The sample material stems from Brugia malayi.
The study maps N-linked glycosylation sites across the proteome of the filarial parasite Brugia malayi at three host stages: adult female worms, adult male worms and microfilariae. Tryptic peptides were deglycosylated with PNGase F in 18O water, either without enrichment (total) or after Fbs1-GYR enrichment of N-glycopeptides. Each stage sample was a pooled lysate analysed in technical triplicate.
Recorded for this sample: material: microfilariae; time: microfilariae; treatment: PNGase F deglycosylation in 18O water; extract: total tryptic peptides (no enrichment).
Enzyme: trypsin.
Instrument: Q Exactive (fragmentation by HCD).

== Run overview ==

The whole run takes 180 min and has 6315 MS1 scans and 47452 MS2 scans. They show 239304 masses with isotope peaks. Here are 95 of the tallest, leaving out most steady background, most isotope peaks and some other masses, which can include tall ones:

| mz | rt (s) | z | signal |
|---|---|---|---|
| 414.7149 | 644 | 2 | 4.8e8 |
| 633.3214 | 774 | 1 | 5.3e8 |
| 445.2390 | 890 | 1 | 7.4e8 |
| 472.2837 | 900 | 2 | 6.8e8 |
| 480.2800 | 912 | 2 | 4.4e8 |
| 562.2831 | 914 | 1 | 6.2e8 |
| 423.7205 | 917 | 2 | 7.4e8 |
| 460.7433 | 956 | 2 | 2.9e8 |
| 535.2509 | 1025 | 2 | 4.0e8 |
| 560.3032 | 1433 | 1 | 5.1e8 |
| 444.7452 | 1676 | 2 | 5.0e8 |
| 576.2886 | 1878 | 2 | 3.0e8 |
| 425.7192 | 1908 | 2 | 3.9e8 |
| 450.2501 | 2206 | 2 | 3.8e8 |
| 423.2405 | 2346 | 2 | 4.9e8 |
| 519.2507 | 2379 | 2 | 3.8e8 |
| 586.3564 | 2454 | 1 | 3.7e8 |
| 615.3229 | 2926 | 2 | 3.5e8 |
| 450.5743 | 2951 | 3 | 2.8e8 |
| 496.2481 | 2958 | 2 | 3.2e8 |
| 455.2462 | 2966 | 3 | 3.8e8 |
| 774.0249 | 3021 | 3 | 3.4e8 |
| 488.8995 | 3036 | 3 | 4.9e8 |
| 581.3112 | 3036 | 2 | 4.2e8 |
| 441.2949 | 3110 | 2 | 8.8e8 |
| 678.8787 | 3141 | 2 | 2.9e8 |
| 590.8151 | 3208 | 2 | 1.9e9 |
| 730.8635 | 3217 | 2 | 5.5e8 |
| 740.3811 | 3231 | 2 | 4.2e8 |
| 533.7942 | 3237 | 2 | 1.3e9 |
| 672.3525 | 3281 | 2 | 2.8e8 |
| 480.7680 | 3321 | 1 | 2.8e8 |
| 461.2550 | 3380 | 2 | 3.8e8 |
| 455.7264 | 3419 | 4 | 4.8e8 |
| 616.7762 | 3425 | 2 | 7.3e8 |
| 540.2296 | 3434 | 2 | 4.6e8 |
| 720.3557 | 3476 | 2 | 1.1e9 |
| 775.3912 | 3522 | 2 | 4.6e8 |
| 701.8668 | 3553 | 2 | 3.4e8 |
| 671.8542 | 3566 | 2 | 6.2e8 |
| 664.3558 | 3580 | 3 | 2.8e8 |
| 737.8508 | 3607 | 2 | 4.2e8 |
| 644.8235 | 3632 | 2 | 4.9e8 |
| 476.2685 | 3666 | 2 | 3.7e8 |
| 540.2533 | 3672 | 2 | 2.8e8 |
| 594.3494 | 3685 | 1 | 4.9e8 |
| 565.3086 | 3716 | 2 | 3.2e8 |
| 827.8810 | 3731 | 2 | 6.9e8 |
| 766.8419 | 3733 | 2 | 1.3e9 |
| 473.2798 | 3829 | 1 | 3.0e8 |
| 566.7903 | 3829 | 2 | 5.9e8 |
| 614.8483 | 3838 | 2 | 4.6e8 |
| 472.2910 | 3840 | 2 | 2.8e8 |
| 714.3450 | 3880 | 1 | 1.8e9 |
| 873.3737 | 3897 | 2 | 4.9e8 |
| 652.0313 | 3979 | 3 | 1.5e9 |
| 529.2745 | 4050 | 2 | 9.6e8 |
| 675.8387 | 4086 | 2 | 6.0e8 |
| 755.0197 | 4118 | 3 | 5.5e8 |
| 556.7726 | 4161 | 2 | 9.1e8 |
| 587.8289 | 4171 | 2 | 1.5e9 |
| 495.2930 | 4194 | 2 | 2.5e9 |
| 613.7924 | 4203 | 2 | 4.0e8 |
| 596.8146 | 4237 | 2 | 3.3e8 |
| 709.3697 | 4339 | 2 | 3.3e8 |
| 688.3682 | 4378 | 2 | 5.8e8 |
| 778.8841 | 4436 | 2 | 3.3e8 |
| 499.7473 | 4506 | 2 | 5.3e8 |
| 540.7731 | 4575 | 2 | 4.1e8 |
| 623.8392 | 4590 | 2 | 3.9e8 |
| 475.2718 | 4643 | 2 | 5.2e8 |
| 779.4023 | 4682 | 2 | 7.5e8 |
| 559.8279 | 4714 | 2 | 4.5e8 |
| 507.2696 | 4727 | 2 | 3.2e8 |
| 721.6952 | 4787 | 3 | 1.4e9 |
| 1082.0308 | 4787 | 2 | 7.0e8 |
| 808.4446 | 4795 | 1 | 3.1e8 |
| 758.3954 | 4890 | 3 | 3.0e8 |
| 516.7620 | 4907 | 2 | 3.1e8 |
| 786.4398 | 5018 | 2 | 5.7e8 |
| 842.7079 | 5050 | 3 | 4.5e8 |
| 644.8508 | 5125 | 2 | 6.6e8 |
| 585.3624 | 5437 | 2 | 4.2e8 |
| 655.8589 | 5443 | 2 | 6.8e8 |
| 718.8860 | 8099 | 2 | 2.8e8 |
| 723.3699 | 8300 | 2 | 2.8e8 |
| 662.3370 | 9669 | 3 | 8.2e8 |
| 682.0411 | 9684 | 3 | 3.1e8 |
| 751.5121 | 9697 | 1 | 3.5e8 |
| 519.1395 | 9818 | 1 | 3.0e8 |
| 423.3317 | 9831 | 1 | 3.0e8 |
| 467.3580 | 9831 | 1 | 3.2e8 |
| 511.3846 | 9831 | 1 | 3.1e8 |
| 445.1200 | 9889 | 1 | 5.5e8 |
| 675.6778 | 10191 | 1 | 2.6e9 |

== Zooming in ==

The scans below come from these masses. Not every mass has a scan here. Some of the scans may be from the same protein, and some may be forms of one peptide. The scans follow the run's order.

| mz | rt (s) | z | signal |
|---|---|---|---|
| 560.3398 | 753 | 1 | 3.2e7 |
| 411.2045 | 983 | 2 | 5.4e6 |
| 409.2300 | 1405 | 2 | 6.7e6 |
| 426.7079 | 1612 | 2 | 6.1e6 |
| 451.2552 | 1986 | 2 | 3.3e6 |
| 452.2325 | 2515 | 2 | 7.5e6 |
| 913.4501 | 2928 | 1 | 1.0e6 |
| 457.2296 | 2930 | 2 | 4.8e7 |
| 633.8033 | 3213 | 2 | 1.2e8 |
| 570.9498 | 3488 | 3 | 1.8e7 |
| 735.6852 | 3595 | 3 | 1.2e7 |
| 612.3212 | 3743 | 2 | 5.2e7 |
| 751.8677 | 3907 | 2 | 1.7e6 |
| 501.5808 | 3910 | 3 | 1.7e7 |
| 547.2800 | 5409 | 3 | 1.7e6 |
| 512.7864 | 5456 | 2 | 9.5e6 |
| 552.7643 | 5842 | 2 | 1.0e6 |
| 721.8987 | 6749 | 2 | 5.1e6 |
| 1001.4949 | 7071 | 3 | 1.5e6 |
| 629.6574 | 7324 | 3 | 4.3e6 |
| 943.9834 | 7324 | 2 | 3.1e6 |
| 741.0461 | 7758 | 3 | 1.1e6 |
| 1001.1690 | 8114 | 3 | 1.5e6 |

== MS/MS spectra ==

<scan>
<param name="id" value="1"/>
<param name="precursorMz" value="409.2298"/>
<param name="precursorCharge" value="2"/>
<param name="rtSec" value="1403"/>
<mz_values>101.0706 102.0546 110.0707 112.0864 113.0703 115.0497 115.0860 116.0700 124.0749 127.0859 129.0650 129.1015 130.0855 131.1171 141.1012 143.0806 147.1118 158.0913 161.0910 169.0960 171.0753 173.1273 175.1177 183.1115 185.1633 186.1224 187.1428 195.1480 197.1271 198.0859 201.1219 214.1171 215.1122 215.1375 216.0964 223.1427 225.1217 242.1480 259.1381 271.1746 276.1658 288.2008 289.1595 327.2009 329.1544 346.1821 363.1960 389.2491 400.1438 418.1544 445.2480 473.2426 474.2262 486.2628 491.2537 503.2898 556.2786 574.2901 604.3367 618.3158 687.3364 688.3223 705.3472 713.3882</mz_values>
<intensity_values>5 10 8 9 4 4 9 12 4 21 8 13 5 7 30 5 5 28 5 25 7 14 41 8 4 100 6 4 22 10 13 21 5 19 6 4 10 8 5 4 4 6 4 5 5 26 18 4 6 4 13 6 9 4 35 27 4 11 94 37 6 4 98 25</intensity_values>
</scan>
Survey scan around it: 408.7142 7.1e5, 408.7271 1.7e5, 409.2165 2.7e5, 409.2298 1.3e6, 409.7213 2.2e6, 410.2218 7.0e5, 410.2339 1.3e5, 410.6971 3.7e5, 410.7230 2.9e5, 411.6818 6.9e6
Peak assignments: 175.1177 (y1 +R), 276.1658 (y2 +T), 363.1960 (y3 +S), 491.2537 (y4 +Q), 604.3367 (y5 +L), 214.1171 (b2 +NV), 327.2009 (b3 +L), 158.0913 (y1-NH3), 259.1381 (y2-NH3), 473.2426 (y4-H2O), 474.2262 (y4-NH3), 186.1224 (a2), 101.0706 (immonium Q), 112.0864 (immonium R-NH3)
Likeliest peptide: NVLQSTR
Estimated confidence: 99%
From: fumarate hydratase (Bma-fum-1, A0A4E9FCM9)

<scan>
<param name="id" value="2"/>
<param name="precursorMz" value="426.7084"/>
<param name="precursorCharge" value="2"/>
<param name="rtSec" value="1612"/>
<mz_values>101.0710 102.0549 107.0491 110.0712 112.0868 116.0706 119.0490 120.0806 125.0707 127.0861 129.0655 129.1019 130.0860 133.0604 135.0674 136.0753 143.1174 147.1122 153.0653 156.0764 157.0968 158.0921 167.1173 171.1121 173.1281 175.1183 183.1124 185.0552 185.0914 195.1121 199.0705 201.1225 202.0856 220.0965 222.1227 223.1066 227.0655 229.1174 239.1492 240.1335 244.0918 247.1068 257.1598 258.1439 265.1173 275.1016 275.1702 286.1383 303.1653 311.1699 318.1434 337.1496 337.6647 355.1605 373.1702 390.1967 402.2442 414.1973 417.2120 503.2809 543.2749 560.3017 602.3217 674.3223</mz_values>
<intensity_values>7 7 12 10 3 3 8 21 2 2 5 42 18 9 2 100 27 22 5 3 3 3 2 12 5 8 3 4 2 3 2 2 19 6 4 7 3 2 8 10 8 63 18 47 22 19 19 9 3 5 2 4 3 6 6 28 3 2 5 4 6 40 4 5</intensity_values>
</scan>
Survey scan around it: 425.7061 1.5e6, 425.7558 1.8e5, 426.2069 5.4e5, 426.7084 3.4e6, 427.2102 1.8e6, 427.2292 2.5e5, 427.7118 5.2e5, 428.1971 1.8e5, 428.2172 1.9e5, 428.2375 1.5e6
Peak assignments: 147.1122 (y1 +K), 275.1702 (y2 +Q), 390.1967 (y3 +D), 503.2809 (y4 +L), 560.3017 (y5 +G), 129.1019 (y1-H2O), 130.0860 (y1-NH3), 257.1598 (y2-H2O), 258.1439 (y2-NH3), 373.1702 (y3-NH3), 543.2749 (y5-NH3), 275.1016 (b2-H2O), 102.0549 (a1), 265.1173 (a2), 143.1174 (int(GL-CO)), 171.1121 (int(GL)), 201.1225 (int(LD-CO)), 229.1174 (int(LD)), 244.0918 (int(DQ)), 286.1383 (int(GLD)), 414.1973 (int(GLDQ)), 101.0710 (immonium Q), 136.0753 (immonium Y)
Likeliest peptide: EYGLDQK
Estimated confidence: 99%
From: fumarate hydratase (Bma-fum-1, A0A4E9FCM9)

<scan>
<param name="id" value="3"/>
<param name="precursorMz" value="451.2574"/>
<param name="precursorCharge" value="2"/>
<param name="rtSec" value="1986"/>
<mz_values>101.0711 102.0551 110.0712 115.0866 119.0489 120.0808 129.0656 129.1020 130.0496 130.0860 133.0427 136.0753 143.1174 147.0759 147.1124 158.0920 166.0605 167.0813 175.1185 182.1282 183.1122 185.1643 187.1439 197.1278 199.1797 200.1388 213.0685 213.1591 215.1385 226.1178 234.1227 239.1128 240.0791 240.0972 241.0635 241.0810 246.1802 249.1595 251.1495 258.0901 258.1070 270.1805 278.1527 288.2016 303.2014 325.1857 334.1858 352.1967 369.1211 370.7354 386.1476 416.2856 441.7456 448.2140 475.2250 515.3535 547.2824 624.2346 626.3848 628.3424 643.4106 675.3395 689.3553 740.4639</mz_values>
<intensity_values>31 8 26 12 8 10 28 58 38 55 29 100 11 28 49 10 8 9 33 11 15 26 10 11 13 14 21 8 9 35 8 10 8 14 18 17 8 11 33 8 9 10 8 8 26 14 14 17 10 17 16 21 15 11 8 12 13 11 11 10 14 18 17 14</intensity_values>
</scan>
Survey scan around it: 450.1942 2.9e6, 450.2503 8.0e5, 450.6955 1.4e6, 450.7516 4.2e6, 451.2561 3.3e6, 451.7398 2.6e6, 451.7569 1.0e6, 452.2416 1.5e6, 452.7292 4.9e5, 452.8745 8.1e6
Peak assignments: 147.1124 (y1 +K), 246.1802 (y2 +V), 303.2014 (y3 +G), 416.2856 (y4 +I), 515.3535 (y5 +V), 643.4106 (y6 +Q), 740.4639 (y7 +P), 370.7354 (y7++), 258.0901 (b2 +C[Carbamidomethyl]P), 386.1476 (b3 +Q), 129.1020 (y1-H2O), 130.0860 (y1-NH3), 626.3848 (y6-NH3), 240.0791 (b2-H2O), 369.1211 (b3-NH3), 133.0427 (a1), 441.7456 (parent-H2O++), 270.1805 (int(VIG)), 325.1857 (int(PQV)), 101.0711 (immonium Q)
Likeliest peptide: C[Carbamidomethyl]PQVIGVK with an M+1 precursor
Estimated confidence: 90%
From: Aconitate hydratase, mitochondrial (bma-aco-2.5, A0A0J9Y9D6)

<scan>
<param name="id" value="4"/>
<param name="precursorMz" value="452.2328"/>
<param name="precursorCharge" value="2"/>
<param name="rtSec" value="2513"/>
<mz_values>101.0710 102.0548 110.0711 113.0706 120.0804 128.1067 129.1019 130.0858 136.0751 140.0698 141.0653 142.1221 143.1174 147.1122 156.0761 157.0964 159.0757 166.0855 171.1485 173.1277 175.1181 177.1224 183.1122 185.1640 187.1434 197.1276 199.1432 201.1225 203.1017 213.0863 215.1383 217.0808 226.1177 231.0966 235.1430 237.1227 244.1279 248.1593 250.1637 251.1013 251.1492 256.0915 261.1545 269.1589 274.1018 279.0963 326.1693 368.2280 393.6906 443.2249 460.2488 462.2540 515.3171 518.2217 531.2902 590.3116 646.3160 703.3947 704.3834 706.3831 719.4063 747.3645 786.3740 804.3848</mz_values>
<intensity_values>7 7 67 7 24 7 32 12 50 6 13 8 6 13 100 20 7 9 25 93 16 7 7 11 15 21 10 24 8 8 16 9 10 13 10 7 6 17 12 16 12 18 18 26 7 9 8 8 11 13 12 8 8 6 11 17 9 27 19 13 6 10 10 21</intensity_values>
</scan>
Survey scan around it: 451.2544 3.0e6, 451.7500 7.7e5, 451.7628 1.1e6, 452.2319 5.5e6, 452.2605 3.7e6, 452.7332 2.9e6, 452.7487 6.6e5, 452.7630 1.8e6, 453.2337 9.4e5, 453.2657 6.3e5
Peak assignments: 156.0761 (y1 +H), 269.1589 (y2 +L), 368.2280 (y3 +V), 531.2902 (y4 +Y), 646.3160 (y5 +D), 747.3645 (y6 +T), 804.3848 (y7 +G), 157.0964 (b2 +VG), 251.1492 (y2-H2O), 786.3740 (y7-H2O), 393.6906 (y7-H2O++), 518.2217 (b5-H2O), 129.1019 (a2), 443.2249 (parent-H2O++), 256.0915 (int(GTD-H2O)), 274.1018 (int(GTD)), 110.0711 (immonium H), 136.0751 (immonium Y)
Likeliest peptide: VGTDYVLH
Estimated confidence: 99%
From: Probable voltage-dependent anion-selective channel, putative (Bma-vdac-1, A0A4E9ETX3)

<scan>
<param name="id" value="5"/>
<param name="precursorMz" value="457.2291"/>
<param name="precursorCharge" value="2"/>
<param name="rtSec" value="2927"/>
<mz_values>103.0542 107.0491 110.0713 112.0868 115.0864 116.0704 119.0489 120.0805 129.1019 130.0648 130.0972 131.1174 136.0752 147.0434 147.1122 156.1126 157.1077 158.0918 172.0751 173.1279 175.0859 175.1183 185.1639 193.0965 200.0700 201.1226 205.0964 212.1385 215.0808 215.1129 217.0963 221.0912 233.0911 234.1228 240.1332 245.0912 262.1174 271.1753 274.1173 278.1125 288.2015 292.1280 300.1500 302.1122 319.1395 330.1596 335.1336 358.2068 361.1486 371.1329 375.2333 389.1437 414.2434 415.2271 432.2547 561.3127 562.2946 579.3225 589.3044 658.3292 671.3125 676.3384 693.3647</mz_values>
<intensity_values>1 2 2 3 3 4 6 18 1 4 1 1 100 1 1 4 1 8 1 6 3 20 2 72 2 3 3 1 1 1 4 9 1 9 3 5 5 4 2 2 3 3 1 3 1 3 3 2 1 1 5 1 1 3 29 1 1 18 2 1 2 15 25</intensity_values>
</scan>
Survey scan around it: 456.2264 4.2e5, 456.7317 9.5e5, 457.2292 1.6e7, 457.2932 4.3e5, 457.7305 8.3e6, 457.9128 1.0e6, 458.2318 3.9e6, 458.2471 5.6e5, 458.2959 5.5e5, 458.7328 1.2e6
Peak assignments: 175.1183 (y1 +R), 288.2015 (y2 +L), 375.2333 (y3 +S), 432.2547 (y4 +G), 579.3225 (y5 +F), 693.3647 (y6 +N), 221.0912 (b2 +GY), 335.1336 (b3 +N), 157.1077 (y1-H2O), 158.0918 (y1-NH3), 271.1753 (y2-NH3), 358.2068 (y3-NH3), 414.2434 (y4-H2O), 415.2271 (y4-NH3), 561.3127 (y5-H2O), 562.2946 (y5-NH3), 676.3384 (y6-NH3), 193.0965 (a2), 173.1279 (int(SL-CO)), 201.1226 (int(SL)), 205.0964 (int(FG)), 234.1228 (int(NF-CO)), 262.1174 (int(NF)), 274.1173 (int(FGS-H2O)), 278.1125 (int(YN)), 292.1280 (int(FGS)), 319.1395 (int(NFG)), 112.0868 (immonium R-NH3), 120.0805 (immonium F), 136.0752 (immonium Y)
Likeliest peptide: GYNFGSLR
Estimated confidence: 99%
From: Probable voltage-dependent anion-selective channel, putative (Bma-vdac-1, A0A4E9ETX3)

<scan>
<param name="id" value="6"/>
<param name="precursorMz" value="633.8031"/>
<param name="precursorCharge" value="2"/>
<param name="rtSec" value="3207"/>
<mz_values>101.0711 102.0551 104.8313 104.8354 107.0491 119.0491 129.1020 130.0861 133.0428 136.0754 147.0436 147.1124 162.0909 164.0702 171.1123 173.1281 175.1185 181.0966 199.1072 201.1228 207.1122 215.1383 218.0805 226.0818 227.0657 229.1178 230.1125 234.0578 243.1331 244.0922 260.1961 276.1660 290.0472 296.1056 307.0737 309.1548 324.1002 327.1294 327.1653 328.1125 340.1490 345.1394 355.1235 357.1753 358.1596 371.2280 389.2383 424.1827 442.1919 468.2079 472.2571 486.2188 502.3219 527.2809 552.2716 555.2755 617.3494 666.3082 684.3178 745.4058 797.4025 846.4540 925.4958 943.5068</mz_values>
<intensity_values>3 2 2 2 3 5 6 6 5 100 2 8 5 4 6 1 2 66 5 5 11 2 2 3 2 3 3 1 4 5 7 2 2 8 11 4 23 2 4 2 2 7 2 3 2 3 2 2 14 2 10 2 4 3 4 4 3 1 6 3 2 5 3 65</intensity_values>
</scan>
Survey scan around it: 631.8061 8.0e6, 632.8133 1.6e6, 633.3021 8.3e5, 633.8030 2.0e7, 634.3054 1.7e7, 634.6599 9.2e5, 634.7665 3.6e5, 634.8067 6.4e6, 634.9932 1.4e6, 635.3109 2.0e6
Peak assignments: 147.1124 (y1 +K), 260.1961 (y2 +L), 389.2383 (y3 +E), 502.3219 (y4 +L), 617.3494 (y5 +D), 745.4058 (y6 +Q), 846.4540 (y7 +T), 943.5068 (y8 +P), 472.2571 (y8++), 552.2716 (y9++ +C[Carbamidomethyl]), 324.1002 (b2 +YC[Carbamidomethyl]), 129.1020 (y1-H2O), 130.0861 (y1-NH3), 371.2280 (y3-H2O), 925.4958 (y8-H2O), 296.1056 (a2), 171.1123 (int(PT-CO)), 181.0966 (int(PT-H2O)), 199.1072 (int(PT)), 201.1228 (int(DL-CO)), 215.1383 (int(LE-CO)), 229.1178 (int(DL)), 230.1125 (int(TQ)), 243.1331 (int(LE)), 244.0922 (int(QD)), 309.1548 (int(PTQ-H2O)), 327.1294 (int(TQD-H2O)), 327.1653 (int(PTQ)), 340.1490 (int(DLE-H2O)), 345.1394 (int(TQD)), 357.1753 (int(QDL)), 358.1596 (int(DLE)), 442.1919 (int(PTQD)), 486.2188 (int(QDLE)), 555.2755 (int(PTQDL)), 684.3178 (int(PTQDLE)), 101.0711 (immonium Q), 102.0551 (immonium E), 133.0428 (immonium C(cam)), 136.0754 (immonium Y)
Likeliest peptide: YC[Carbamidomethyl]PTQDLELK
Estimated confidence: 99%
From: Probable voltage-dependent anion-selective channel, putative (Bma-vdac-1, A0A4E9ETX3)

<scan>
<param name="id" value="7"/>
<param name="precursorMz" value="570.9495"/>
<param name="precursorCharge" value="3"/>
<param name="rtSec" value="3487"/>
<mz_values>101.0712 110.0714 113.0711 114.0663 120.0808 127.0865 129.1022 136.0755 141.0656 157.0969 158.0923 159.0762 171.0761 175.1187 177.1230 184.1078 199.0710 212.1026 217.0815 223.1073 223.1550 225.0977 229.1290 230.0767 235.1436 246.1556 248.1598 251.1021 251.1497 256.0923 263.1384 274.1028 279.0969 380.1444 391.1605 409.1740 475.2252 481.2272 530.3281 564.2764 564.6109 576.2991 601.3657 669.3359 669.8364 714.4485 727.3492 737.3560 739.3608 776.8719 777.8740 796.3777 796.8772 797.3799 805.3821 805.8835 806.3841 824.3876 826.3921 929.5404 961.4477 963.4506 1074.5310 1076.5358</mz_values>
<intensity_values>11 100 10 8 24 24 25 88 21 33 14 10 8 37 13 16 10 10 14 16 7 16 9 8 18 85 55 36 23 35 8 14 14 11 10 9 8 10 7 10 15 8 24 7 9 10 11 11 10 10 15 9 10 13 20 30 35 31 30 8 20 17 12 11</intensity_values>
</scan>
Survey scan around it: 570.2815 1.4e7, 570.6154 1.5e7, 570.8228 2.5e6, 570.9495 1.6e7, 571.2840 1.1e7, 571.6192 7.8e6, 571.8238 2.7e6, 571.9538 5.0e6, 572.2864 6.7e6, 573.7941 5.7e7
Peak assignments: 175.1187 (y1 +R), 246.1556 (y2 +A), 475.2252 (y4 +ND), 737.3560 (y6 +YV), 824.3876 (y7 +S), 961.4477 (y8 +H), 481.2272 (y8++), 1074.5310 (y9 +L), 776.8719 (y13++), 805.3821 (y14++ +G), 157.0969 (b2 +VG), 158.0923 (y1-NH3), 229.1290 (y2-NH3), 806.3841 (y7-H2O), 796.3777 (y14-H2O++), 796.8772 (y14-NH3++), 129.1022 (a2), 564.2764 (parent-H2O+++), 141.0656 (int(GT-H2O)), 159.0762 (int(GT)), 199.0710 (int(TD-H2O)), 217.0815 (int(TD)), 223.1073 (int(SY-CO)), 223.1550 (int(LH-CO)), 225.0977 (int(HS)), 230.0767 (int(ND)), 235.1436 (int(YV-CO)), 251.1021 (int(SY)), 251.1497 (int(LH)), 256.0923 (int(GTD-H2O)), 263.1384 (int(YV)), 274.1028 (int(GTD)), 279.0969 (int(DY)), 380.1444 (int(TDY)), 110.0714 (immonium H), 136.0755 (immonium Y), 564.6109 (parent-H2O+++ isotope), 797.3799 (y14-NH3++ isotope), 805.8835 (y14++ isotope)
Likeliest peptide: VGTDYVLHSYVNDAR with an M+2 precursor
Estimated confidence: 99%
From: Probable voltage-dependent anion-selective channel, putative (Bma-vdac-1, A0A4E9ETX3)

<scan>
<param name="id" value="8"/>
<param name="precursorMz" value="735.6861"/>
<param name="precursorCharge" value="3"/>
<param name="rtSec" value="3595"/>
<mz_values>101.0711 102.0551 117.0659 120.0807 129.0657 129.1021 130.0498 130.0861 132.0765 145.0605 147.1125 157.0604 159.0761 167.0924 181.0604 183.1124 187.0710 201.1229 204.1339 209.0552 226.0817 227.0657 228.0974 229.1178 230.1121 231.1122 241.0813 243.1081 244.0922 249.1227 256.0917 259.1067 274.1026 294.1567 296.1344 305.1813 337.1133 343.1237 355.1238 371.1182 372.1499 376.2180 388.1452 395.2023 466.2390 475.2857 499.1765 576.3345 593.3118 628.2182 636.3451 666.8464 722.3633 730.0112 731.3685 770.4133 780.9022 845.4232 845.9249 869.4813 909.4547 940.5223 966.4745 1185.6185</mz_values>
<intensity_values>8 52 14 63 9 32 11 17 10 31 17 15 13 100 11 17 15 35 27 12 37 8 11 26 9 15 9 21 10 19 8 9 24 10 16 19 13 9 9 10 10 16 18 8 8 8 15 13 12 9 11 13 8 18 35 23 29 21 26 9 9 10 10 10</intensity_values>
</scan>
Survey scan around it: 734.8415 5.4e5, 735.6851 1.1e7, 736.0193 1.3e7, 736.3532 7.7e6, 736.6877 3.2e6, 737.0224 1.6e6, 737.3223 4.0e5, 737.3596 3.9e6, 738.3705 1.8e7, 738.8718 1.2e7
Peak assignments: 147.1125 (y1 +K), 204.1339 (y2 +G), 305.1813 (y3 +T), 376.2180 (y4 +A), 475.2857 (y5 +V), 576.3345 (y6 +T), 770.4133 (y7 +H[Carbamidomethyl]), 869.4813 (y8 +V), 940.5223 (y9 +A), 1185.6185 (y12 +SSA), 593.3118 (y12++), 666.8464 (y13++ +F), 731.3685 (y14++ +E), 780.9022 (y15++ +V), 845.4232 (y16++ +E), 909.4547 (y17++ +Q), 966.4745 (y18++ +N), 145.0605 (b2 +SG), 274.1026 (b3 +E), 388.1452 (b4 +N), 129.1021 (y1-H2O), 130.0861 (y1-NH3), 722.3633 (y14-H2O++), 256.0917 (b3-H2O), 371.1182 (b4-NH3), 499.1765 (b5-NH3), 628.2182 (b6-NH3), 117.0659 (a2), 730.0112 (parent-NH3+++), 159.0761 (int(SA)), 183.1124 (int(TV-H2O)), 187.0710 (int(GE)), 201.1229 (int(TV)), 226.0817 (int(EN-H2O)), 229.1178 (int(EV)), 230.1121 (int(SAA)), 243.1081 (int(NQ)), 244.0922 (int(EN)), 294.1567 (int(VH[Carbamidomethyl])), 296.1344 (int(H[Carbamidomethyl]T)), 372.1499 (int(ENQ)), 395.2023 (int(VH[Carbamidomethyl]T)), 466.2390 (int(AVH[Carbamidomethyl]T)), 101.0711 (immonium Q), 102.0551 (immonium E), 120.0807 (immonium F), 845.9249 (y16++ isotope)
Likeliest peptide: SGENQEVEFSSAAVH[Carbamidomethyl]TVATGK
Estimated confidence: 90%
From: Probable voltage-dependent anion-selective channel, putative (Bma-vdac-1, A0A4E9ETX3)

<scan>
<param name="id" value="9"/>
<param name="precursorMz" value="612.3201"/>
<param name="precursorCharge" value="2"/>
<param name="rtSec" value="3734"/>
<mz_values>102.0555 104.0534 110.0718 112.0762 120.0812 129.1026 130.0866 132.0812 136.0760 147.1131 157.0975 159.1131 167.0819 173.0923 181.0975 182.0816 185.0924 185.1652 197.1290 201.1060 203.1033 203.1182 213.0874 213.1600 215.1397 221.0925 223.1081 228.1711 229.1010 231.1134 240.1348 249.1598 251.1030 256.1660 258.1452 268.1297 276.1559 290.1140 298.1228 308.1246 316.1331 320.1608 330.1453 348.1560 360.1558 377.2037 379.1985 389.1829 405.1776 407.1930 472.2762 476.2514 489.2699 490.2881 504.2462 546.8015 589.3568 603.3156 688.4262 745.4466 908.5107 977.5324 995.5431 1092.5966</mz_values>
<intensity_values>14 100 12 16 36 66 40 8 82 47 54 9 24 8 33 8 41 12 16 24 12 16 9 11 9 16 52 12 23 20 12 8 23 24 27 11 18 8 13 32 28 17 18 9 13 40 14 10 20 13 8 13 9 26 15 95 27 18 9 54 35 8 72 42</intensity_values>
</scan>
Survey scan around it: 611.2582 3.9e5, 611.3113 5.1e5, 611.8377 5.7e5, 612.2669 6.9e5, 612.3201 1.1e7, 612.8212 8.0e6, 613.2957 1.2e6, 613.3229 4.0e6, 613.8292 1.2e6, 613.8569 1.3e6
Peak assignments: 147.1131 (y1 +K), 276.1559 (y2 +E), 377.2037 (y3 +T), 490.2881 (y4 +L), 589.3568 (y5 +V), 688.4262 (y6 +V), 745.4466 (y7 +G), 908.5107 (y8 +Y), 995.5431 (y9 +S), 1092.5966 (y10 +P), 546.8015 (y10++), 229.1010 (b2 +MP), 316.1331 (b3 +S), 129.1026 (y1-H2O), 130.0866 (y1-NH3), 258.1452 (y2-H2O), 472.2762 (y4-H2O), 977.5324 (y9-H2O), 489.2699 (y9-H2O++), 298.1228 (b3-H2O), 201.1060 (a2), 603.3156 (parent-H2O++), 157.0975 (int(GV)), 167.0819 (int(PS-H2O)), 185.0924 (int(PS)), 185.1652 (int(VL-CO)), 197.1290 (int(LT-H2O)), 213.1600 (int(VL)), 215.1397 (int(LT)), 221.0925 (int(YG)), 223.1081 (int(SY-CO)), 251.1030 (int(SY)), 256.1660 (int(GVV)), 290.1140 (int(SYG-H2O)), 308.1246 (int(SYG)), 320.1608 (int(YGV)), 330.1453 (int(PSY-H2O)), 348.1560 (int(PSY)), 405.1776 (int(PSYG)), 407.1930 (int(SYGV)), 504.2462 (int(PSYGV)), 102.0555 (immonium E), 104.0534 (immonium M), 136.0760 (immonium Y)
Likeliest peptide: MPSYGVVLTEK
Estimated confidence: 99%
From: Probable voltage-dependent anion-selective channel, putative (Bma-vdac-1, A0A4E9ETX3)

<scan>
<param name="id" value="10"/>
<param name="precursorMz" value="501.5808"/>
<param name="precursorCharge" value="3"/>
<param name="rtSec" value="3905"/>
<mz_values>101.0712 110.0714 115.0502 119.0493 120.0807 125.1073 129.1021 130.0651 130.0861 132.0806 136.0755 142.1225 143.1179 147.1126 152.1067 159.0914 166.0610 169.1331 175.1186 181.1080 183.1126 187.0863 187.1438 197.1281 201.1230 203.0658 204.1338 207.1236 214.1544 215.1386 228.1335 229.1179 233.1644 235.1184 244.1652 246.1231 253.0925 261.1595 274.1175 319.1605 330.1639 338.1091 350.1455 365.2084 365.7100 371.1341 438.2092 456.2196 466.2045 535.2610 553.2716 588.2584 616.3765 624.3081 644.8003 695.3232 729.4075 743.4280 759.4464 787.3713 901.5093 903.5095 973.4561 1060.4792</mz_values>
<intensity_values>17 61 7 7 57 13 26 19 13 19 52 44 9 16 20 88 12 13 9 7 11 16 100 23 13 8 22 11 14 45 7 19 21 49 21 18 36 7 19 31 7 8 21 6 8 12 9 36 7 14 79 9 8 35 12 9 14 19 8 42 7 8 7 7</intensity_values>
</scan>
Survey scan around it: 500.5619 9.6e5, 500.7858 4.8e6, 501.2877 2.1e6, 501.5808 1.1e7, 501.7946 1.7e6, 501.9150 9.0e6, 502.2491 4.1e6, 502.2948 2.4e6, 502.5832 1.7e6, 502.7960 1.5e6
Peak assignments: 147.1126 (y1 +K), 204.1338 (y2 +G), 319.1605 (y3 +N[Deamidated]), 456.2196 (y4 +H), 553.2716 (y5 +P), 624.3081 (y6 +A), 787.3713 (y7 +Y), 973.4561 (y8 +W), 1060.4792 (y9 +S), 588.2584 (y10++ +D), 644.8003 (y11++ +L), 695.3232 (y12++ +T), 215.1386 (b2 +LT), 129.1021 (y1-H2O), 130.0861 (y1-NH3), 438.2092 (y4-H2O), 197.1281 (b2-H2O), 187.1438 (a2), 201.1230 (int(LD-CO)), 203.0658 (int(DS)), 207.1236 (int(PH-CO)), 229.1179 (int(LD)), 235.1184 (int(PH)), 246.1231 (int(SW-CO)), 253.0925 (int(HN[Deamidated])), 274.1175 (int(SW)), 330.1639 (int(TLD)), 350.1455 (int(PHN[Deamidated])), 110.0714 (immonium H), 136.0755 (immonium Y), 159.0914 (immonium W)
Likeliest peptide: LTLDSWYAPHN[Deamidated]GK
Estimated confidence: 99%
From: Probable voltage-dependent anion-selective channel, putative (Bma-vdac-1, A0A4E9ETX3)

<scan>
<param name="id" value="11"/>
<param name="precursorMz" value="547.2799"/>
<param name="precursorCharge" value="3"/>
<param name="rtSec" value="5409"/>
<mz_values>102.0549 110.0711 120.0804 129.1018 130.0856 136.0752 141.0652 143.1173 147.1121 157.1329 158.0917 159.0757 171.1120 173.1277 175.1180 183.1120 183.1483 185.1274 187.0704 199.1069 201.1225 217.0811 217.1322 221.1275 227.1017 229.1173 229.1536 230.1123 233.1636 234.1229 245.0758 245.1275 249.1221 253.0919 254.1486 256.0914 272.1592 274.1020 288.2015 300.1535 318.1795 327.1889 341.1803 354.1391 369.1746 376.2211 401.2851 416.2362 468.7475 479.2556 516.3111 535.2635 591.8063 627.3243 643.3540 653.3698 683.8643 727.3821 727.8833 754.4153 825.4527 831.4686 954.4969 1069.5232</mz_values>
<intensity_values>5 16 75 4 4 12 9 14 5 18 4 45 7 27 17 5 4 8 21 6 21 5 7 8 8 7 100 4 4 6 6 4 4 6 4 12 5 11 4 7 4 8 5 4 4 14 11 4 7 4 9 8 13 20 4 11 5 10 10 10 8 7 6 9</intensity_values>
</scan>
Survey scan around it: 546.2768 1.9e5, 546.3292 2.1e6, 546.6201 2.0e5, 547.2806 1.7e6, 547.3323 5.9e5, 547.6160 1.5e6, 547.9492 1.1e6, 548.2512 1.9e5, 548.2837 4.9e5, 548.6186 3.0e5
Peak assignments: 175.1180 (y1 +R), 288.2015 (y2 +L), 401.2851 (y3 +L), 516.3111 (y4 +D), 653.3698 (y5 +H), 327.1889 (y5++), 754.4153 (y6 +T), 825.4527 (y7 +A), 954.4969 (y8 +E), 1069.5232 (y9 +D), 535.2635 (y9++), 591.8063 (y10++ +L), 627.3243 (y11++ +A), 683.8643 (y12++ +L), 727.3821 (y13++ +S), 187.0704 (b2 +DA), 274.1020 (b3 +S), 158.0917 (y1-NH3), 318.1795 (y5-H2O++), 468.7475 (y8-H2O++), 256.0914 (b3-H2O), 369.1746 (b4-H2O), 159.0757 (a2), 254.1486 (int(ASL-H2O)), 272.1592 (int(ASL)), 300.1535 (int(ALD)), 354.1391 (int(THD)), 479.2556 (int(HDLL)), 102.0549 (immonium E), 110.0711 (immonium H), 727.8833 (y13++ isotope)
Likeliest peptide: DASLALDEATHDLLR
Estimated confidence: 99%
From: Bm1715 (Bm1715, A0A1I9GCK0)

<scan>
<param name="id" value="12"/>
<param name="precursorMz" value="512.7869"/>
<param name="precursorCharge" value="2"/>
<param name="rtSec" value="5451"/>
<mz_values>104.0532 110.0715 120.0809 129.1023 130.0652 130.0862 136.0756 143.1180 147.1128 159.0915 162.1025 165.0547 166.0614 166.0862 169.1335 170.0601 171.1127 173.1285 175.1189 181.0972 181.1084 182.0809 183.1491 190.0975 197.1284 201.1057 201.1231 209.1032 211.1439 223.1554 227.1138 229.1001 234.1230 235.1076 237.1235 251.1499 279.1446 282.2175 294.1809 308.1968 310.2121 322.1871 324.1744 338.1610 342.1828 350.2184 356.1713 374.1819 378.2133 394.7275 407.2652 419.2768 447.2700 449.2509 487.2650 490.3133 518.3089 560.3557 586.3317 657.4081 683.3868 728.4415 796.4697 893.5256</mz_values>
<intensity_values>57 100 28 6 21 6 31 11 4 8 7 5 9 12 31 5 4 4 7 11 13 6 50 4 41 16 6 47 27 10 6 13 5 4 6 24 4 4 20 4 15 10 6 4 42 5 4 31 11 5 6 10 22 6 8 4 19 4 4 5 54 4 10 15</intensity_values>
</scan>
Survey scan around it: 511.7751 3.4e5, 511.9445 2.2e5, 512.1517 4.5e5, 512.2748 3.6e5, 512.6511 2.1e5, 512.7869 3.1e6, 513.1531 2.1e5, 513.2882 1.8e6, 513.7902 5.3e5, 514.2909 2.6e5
Peak assignments: 166.0862 (y1 +F), 237.1235 (y2 +A), 374.1819 (y3 +H), 487.2650 (y4 +I), 586.3317 (y5 +V), 683.3868 (y6 +P), 796.4697 (y7 +L), 893.5256 (y8 +P), 447.2700 (y8++), 229.1001 (b2 +MP), 342.1828 (b3 +L), 394.7275 (b7++), 356.1713 (y3-H2O), 324.1744 (b3-H2O), 201.1057 (a2), 169.1335 (int(PV-CO)), 181.1084 (int(HA-CO)), 183.1491 (int(PL-CO)), 197.1284 (int(PV)), 209.1032 (int(HA)), 211.1439 (int(PL)), 223.1554 (int(IH-CO)), 251.1499 (int(IH)), 308.1968 (int(PLP)), 310.2121 (int(LPV)), 322.1871 (int(IHA)), 350.2184 (int(VIH)), 407.2652 (int(PLPV)), 518.3089 (int(PVIHA)), 657.4081 (int(PLPVIH)), 104.0532 (immonium M), 110.0715 (immonium H), 120.0809 (immonium F)
Likeliest peptide: MPLPVIHAF
Estimated confidence: 99%
From: fumarate hydratase (Bma-fum-1, A0A4E9FCM9)

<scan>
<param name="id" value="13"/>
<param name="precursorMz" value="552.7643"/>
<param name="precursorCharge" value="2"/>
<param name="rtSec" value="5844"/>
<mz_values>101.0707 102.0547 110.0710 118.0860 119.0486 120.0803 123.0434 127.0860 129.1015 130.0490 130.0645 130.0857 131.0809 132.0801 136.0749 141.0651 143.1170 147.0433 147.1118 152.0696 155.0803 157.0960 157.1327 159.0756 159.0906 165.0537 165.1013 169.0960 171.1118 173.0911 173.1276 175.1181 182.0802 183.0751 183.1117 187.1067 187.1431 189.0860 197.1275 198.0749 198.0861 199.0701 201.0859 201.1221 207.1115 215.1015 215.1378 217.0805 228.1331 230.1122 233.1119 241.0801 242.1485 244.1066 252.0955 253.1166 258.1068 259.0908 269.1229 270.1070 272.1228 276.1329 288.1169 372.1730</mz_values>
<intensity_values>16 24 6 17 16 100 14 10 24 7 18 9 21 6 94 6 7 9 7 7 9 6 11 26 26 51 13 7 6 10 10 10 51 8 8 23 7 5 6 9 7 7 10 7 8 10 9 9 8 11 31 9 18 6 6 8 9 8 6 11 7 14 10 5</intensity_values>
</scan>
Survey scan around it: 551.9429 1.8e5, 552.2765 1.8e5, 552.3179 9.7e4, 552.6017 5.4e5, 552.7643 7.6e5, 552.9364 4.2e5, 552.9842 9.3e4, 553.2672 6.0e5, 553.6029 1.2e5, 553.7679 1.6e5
Peak assignments: 118.0860 (y1 +V), 233.1119 (y2 +D), 159.0756 (b2 +SA), 288.1169 (b3 +E), 215.1015 (y2-H2O), 141.0651 (b2-H2O), 270.1070 (b3-H2O), 131.0809 (a2), 102.0547 (immonium E), 159.0906 (immonium W)
Likeliest peptide: SAEELWGVDV
Estimated confidence: 35%
Next best: something unlisted [65%]
From: Repressor of RNA polymerase III transcription MAF1 (Bm1_22400, A8PD67), if the peptide is right

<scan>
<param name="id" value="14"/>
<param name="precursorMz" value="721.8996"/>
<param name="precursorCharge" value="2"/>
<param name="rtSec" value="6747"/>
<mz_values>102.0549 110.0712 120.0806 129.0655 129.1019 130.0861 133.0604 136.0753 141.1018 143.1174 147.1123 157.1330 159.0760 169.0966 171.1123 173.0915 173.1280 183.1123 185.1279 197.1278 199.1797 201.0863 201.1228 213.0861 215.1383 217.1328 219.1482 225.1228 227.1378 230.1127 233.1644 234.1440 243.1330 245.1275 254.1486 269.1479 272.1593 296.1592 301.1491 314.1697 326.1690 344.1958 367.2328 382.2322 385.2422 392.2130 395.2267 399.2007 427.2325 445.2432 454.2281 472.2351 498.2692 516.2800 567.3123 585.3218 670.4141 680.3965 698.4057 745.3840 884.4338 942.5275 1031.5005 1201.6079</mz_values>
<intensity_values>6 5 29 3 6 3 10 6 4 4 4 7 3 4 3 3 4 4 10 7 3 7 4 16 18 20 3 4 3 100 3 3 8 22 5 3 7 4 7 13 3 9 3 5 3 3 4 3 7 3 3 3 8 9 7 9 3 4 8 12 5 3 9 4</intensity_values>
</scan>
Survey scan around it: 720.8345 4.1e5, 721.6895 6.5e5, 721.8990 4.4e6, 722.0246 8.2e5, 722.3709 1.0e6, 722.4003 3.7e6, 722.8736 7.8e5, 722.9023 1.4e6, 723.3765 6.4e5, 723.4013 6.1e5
Peak assignments: 133.0604 (y1 +N), 230.1127 (y2 +P), 301.1491 (y3 +A), 745.3840 (y7), 185.1279 (b2 +IA), 314.1697 (b3 +E), 585.3218 (b6 +LTG), 698.4057 (b7 +L), 942.5275 (b9 +PF), 213.0861 (y2-NH3), 296.1592 (b3-H2O), 567.3123 (b6-H2O), 680.3965 (b7-H2O), 157.1330 (a2), 670.4141 (a7), 141.1018 (int(AP-CO)), 143.1174 (int(GL-CO)), 159.0760 (int(TG)), 169.0966 (int(AP)), 171.1123 (int(GL)), 173.0915 (int(TA)), 173.1280 (int(VT-CO)), 183.1123 (int(VT-H2O)), 197.1278 (int(LT-H2O)), 201.0863 (int(AE)), 201.1228 (int(VT)), 215.1383 (int(LT)), 217.1328 (int(PF-CO)), 225.1228 (int(EL-H2O)), 243.1330 (int(EL)), 245.1275 (int(PF)), 254.1486 (int(LTG-H2O)), 272.1593 (int(LTG)), 344.1958 (int(PFV)), 385.2422 (int(LTGL)), 445.2432 (int(PFVT)), 516.2800 (int(PFVTA)), 102.0549 (immonium E), 120.0806 (immonium F)
Likeliest peptide: IAELTGLPFVTAPN
Estimated confidence: 99%
From: fumarate hydratase (Bma-fum-1, A0A4E9FCM9)

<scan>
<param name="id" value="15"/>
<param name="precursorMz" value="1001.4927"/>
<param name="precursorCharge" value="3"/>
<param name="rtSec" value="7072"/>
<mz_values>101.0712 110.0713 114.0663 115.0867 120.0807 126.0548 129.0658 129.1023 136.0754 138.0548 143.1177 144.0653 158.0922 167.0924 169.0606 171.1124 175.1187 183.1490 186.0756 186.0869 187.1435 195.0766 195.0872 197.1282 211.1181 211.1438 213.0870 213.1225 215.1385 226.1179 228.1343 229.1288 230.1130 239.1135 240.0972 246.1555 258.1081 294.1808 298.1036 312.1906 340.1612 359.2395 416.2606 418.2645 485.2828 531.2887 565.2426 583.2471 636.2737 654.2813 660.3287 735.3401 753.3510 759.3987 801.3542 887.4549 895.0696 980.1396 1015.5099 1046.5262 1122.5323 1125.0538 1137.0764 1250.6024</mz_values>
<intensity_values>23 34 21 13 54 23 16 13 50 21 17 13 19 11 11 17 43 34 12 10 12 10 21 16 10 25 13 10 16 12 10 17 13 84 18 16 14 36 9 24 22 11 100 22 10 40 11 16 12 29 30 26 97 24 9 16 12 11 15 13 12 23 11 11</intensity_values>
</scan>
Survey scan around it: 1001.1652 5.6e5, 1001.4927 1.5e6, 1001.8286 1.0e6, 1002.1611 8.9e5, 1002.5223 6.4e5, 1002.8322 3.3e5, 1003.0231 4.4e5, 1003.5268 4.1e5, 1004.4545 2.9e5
Peak assignments: 175.1187 (y1 +R), 246.1555 (y2 +A), 359.2395 (y3 +I), 416.2606 (y4 +G), 531.2887 (y5 +N[Deamidated]), 660.3287 (y6 +E), 759.3987 (y7 +V), 887.4549 (y8 +Q), 1015.5099 (y9 +Q), 1125.0538 (y21++), 239.1135 (b2 +TH), 340.1612 (b3 +T), 583.2471 (b5 +QD), 654.2813 (b6 +A), 753.3510 (b7 +V), 158.0922 (y1-NH3), 229.1288 (y2-NH3), 636.2737 (b6-H2O), 735.3401 (b7-H2O), 1046.5262 (b10-H2O), 211.1181 (a2), 143.1177 (int(AV-CO)), 171.1124 (int(AV)), 183.1490 (int(PL-CO)), 186.0869 (int(GQ)), 187.1435 (int(LT-CO)), 197.1282 (int(VP)), 211.1438 (int(PL)), 215.1385 (int(LT)), 228.1343 (int(QV)), 230.1130 (int(TQ)), 240.0972 (int(QE-H2O)), 258.1081 (int(QE)), 294.1808 (int(PLT-H2O)), 312.1906 (int(PLT)), 101.0712 (immonium Q), 110.0713 (immonium H), 120.0807 (immonium F), 136.0754 (immonium Y)
Likeliest peptide: THTQDAVPLTLGQEFGGYAQQVEN[Deamidated]GIAR with an M+1 precursor
Estimated confidence: 90%
From: fumarate hydratase (Bma-fum-1, A0A4E9FCM9)

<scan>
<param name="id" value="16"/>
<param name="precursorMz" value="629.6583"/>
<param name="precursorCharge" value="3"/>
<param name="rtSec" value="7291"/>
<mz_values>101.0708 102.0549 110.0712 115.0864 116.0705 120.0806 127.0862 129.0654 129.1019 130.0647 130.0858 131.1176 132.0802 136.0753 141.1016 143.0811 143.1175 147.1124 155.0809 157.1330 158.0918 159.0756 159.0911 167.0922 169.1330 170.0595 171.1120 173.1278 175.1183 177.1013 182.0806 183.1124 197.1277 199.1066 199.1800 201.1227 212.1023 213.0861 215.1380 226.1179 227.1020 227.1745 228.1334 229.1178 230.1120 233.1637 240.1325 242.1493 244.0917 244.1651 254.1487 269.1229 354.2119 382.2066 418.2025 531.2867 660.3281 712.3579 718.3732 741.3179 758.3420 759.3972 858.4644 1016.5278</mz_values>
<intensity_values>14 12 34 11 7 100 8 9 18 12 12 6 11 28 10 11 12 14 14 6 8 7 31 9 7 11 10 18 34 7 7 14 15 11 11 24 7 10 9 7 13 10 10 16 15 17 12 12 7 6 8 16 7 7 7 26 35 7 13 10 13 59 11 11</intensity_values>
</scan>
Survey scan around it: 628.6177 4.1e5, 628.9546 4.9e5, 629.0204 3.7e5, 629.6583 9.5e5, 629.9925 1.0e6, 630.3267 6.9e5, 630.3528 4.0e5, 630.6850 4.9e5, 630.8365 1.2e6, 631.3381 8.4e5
Peak assignments: 175.1183 (y1 +R), 418.2025 (y3 +QD), 531.2867 (y4 +I), 660.3281 (y5 +E), 759.3972 (y6 +V), 858.4644 (y7 +V), 1016.5278 (y9 +GT), 758.3420 (b6), 158.0918 (y1-NH3), 741.3179 (b6-NH3), 101.0708 (immonium Q), 102.0549 (immonium E), 159.0911 (immonium W)
Likeliest peptide: WNTENLLGTVVEIQDR
Estimated confidence: 99%
From: Probable voltage-dependent anion-selective channel, putative (Bma-vdac-1, A0A4E9ETX3)

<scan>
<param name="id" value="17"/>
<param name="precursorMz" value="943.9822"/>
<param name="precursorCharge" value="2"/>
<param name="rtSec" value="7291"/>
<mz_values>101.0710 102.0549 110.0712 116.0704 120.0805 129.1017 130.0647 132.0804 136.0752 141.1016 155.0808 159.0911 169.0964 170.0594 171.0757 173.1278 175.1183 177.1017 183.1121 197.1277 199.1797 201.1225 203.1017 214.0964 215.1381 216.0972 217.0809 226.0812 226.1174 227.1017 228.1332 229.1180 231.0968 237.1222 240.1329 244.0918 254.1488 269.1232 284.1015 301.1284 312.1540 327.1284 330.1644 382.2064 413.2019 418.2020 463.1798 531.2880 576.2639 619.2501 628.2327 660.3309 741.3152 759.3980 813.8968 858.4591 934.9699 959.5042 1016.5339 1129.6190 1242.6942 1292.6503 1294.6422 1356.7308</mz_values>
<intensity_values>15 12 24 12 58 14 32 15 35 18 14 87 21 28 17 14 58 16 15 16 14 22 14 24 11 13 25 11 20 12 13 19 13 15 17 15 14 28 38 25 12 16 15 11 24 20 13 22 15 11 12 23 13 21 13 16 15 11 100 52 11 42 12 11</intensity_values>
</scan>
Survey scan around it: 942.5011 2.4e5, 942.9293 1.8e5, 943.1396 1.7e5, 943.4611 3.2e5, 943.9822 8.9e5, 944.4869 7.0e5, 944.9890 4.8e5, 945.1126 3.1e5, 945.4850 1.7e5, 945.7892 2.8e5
Same neutral mass as scan 16, at another charge and at about the same time. Recurring here: that scan's y1, y3, y4, y5, y6, y7 and y9.
Peak assignments: 175.1183 (y1 +R), 418.2020 (y3 +QD), 531.2880 (y4 +I), 660.3309 (y5 +E), 759.3980 (y6 +V), 858.4591 (y7 +V), 959.5042 (y8 +T), 1016.5339 (y9 +G), 1129.6190 (y10 +L), 1242.6942 (y11 +L), 1356.7308 (y12 +N), 301.1284 (b2 +WN), 284.1015 (b2-NH3), 628.2327 (b5-NH3), 741.3152 (b6-NH3), 934.9699 (parent-H2O++), 101.0710 (immonium Q), 102.0549 (immonium E), 159.0911 (immonium W)
Likeliest peptide: WNTENLLGTVVEIQDR
Estimated confidence: 99%
From: Probable voltage-dependent anion-selective channel, putative (Bma-vdac-1, A0A4E9ETX3)

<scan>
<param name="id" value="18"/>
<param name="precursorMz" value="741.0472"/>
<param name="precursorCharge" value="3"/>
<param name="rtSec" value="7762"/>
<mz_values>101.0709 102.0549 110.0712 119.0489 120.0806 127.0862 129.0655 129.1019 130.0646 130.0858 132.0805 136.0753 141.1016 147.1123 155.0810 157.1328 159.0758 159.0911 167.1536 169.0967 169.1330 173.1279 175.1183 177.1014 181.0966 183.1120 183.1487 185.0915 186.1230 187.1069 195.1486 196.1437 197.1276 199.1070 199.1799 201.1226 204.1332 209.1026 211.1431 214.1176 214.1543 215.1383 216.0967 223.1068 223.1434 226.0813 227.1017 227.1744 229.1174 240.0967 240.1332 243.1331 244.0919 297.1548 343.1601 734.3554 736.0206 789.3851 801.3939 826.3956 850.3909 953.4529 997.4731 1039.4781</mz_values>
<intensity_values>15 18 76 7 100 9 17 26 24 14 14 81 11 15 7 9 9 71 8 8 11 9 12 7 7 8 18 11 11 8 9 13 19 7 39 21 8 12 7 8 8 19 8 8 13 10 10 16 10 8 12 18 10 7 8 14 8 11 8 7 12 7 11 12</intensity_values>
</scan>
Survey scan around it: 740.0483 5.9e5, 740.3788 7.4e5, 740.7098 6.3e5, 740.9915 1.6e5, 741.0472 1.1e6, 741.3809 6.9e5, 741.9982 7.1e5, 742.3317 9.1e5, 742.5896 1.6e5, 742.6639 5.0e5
Peak assignments: 147.1123 (y1 +K), 789.3851 (y7), 1039.4781 (y9 +SY), 826.3956 (y14++), 997.4731 (y17++ +ENV), 227.1744 (b2 +LL), 129.1019 (y1-H2O), 130.0858 (y1-NH3), 201.1226 (y2-NH3), 199.1799 (a2), 343.1601 (int(ENV)), 101.0709 (immonium Q), 102.0549 (immonium E), 110.0712 (immonium H), 120.0806 (immonium F), 136.0753 (immonium Y)
Likeliest peptide: LLENVELEQLSYTFGEHAK with an M+1 precursor
Estimated confidence: 60%
Next best: something unlisted [40%]
From: Repressor of RNA polymerase III transcription MAF1 (Bm1_22400, A8PD67), if the peptide is right

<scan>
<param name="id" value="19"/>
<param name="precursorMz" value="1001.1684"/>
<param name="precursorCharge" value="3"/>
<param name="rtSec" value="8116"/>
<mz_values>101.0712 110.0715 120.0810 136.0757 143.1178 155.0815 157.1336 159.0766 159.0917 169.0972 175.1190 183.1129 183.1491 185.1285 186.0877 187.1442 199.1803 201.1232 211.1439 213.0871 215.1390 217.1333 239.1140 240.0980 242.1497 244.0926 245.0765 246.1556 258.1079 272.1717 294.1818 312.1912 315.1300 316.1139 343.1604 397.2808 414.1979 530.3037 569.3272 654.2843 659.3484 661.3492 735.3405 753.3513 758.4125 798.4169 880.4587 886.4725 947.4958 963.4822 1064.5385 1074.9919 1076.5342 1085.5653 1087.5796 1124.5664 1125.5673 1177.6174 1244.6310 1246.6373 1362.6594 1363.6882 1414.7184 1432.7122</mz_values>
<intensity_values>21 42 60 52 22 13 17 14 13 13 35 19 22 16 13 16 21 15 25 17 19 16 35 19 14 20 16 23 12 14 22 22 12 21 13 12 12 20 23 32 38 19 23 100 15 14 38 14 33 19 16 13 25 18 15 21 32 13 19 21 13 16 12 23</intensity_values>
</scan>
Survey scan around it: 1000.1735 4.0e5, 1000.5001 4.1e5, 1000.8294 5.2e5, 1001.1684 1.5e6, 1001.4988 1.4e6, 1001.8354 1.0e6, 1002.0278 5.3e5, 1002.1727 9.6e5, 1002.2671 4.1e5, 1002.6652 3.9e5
Peak assignments: 175.1190 (y1 +R), 246.1556 (y2 +A), 530.3037 (y5 +NGI), 659.3484 (y6 +E), 758.4125 (y7 +V), 886.4725 (y8 +Q), 1085.5653 (y10 +AQ), 1362.6594 (y13 +GGY), 1124.5664 (y21++), 239.1140 (b2 +TH), 654.2843 (b6), 753.3513 (b7 +V), 963.4822 (b9 +PL), 1064.5385 (b10 +T), 1177.6174 (b11 +L), 735.3405 (b7-H2O), 157.1336 (int(IA-CO)), 183.1491 (int(PL-CO)), 185.1285 (int(IA)), 186.0877 (int(GQ)), 187.1442 (int(LT-CO)), 211.1439 (int(PL)), 215.1390 (int(LT)), 240.0980 (int(QE-H2O)), 242.1497 (int(GIA)), 244.0926 (int(QD)), 258.1079 (int(QE)), 294.1818 (int(PLT-H2O)), 312.1912 (int(PLT)), 315.1300 (int(QDA)), 343.1604 (int(VEN)), 414.1979 (int(QDAV)), 101.0712 (immonium Q), 110.0715 (immonium H), 120.0810 (immonium F), 136.0757 (immonium Y)
Likeliest peptide: THTQDAVPLTLGQEFGGYAQQVENGIAR with an M+1 precursor
Estimated confidence: 98%
From: fumarate hydratase (Bma-fum-1, A0A4E9FCM9)

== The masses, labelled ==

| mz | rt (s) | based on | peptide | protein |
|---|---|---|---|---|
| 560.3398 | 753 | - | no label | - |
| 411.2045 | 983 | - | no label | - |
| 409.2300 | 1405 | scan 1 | NVLQSTR | Bma-fum-1 |
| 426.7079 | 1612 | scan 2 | EYGLDQK | Bma-fum-1 |
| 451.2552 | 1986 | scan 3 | C[Carbamidomethyl]PQVIGVK with an M+1 precursor | bma-aco-2.5 |
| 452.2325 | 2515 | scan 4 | VGTDYVLH | Bma-vdac-1 |
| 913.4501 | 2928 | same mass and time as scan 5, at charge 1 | GYNFGSLR | Bma-vdac-1 |
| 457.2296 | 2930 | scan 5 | GYNFGSLR | Bma-vdac-1 |
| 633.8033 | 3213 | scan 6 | YC[Carbamidomethyl]PTQDLELK | Bma-vdac-1 |
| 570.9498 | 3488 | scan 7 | VGTDYVLHSYVNDAR with an M+2 precursor | Bma-vdac-1 |
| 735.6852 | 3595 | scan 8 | SGENQEVEFSSAAVH[Carbamidomethyl]TVATGK | Bma-vdac-1 |
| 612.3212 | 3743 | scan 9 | MPSYGVVLTEK | Bma-vdac-1 |
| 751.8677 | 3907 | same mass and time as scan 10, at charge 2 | LTLDSWYAPHN[Deamidated]GK | Bma-vdac-1 |
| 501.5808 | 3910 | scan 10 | LTLDSWYAPHN[Deamidated]GK | Bma-vdac-1 |
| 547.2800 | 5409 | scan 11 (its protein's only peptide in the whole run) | DASLALDEATHDLLR | Bm1715 (A0A1I9GCK0) (rests on one peptide) |
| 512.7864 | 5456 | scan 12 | MPLPVIHAF | Bma-fum-1 |
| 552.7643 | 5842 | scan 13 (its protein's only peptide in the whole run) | SAEELWGVDV (only a guess) | Repressor of RNA polymerase III transcription MAF1 (A8PD67), if the peptide is right (rests on one peptide) |
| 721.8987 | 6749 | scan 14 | IAELTGLPFVTAPN | Bma-fum-1 |
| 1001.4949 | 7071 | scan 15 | THTQDAVPLTLGQEFGGYAQQVEN[Deamidated]GIAR with an M+1 precursor | Bma-fum-1 |
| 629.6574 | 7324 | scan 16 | WNTENLLGTVVEIQDR | Bma-vdac-1 |
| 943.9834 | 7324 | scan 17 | WNTENLLGTVVEIQDR | Bma-vdac-1 |
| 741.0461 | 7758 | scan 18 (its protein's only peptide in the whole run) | LLENVELEQLSYTFGEHAK with an M+1 precursor (uncertain) | Repressor of RNA polymerase III transcription MAF1 (A8PD67), if the peptide is right (rests on one peptide) |
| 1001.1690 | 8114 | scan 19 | THTQDAVPLTLGQEFGGYAQQVENGIAR with an M+1 precursor | Bma-fum-1 |

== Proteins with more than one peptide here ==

- Scans 1, 2, 12, 14, 15 and 19: 5 peptides of fumarate hydratase (Bma-fum-1, A0A4E9FCM9). These scans cover residues 82-90, 103-109, 228-255, 291-304 and 409-415 of its 504 residues.
- Scans 4, 5, 6, 7, 8, 9, 10, 16 and 17: 8 peptides of Probable voltage-dependent anion-selective channel, putative (Bma-vdac-1, A0A4E9ETX3). These scans cover residues 20-27, 34-54, 65-91, 98-110, 174-188 and 225-234 of its 284 residues.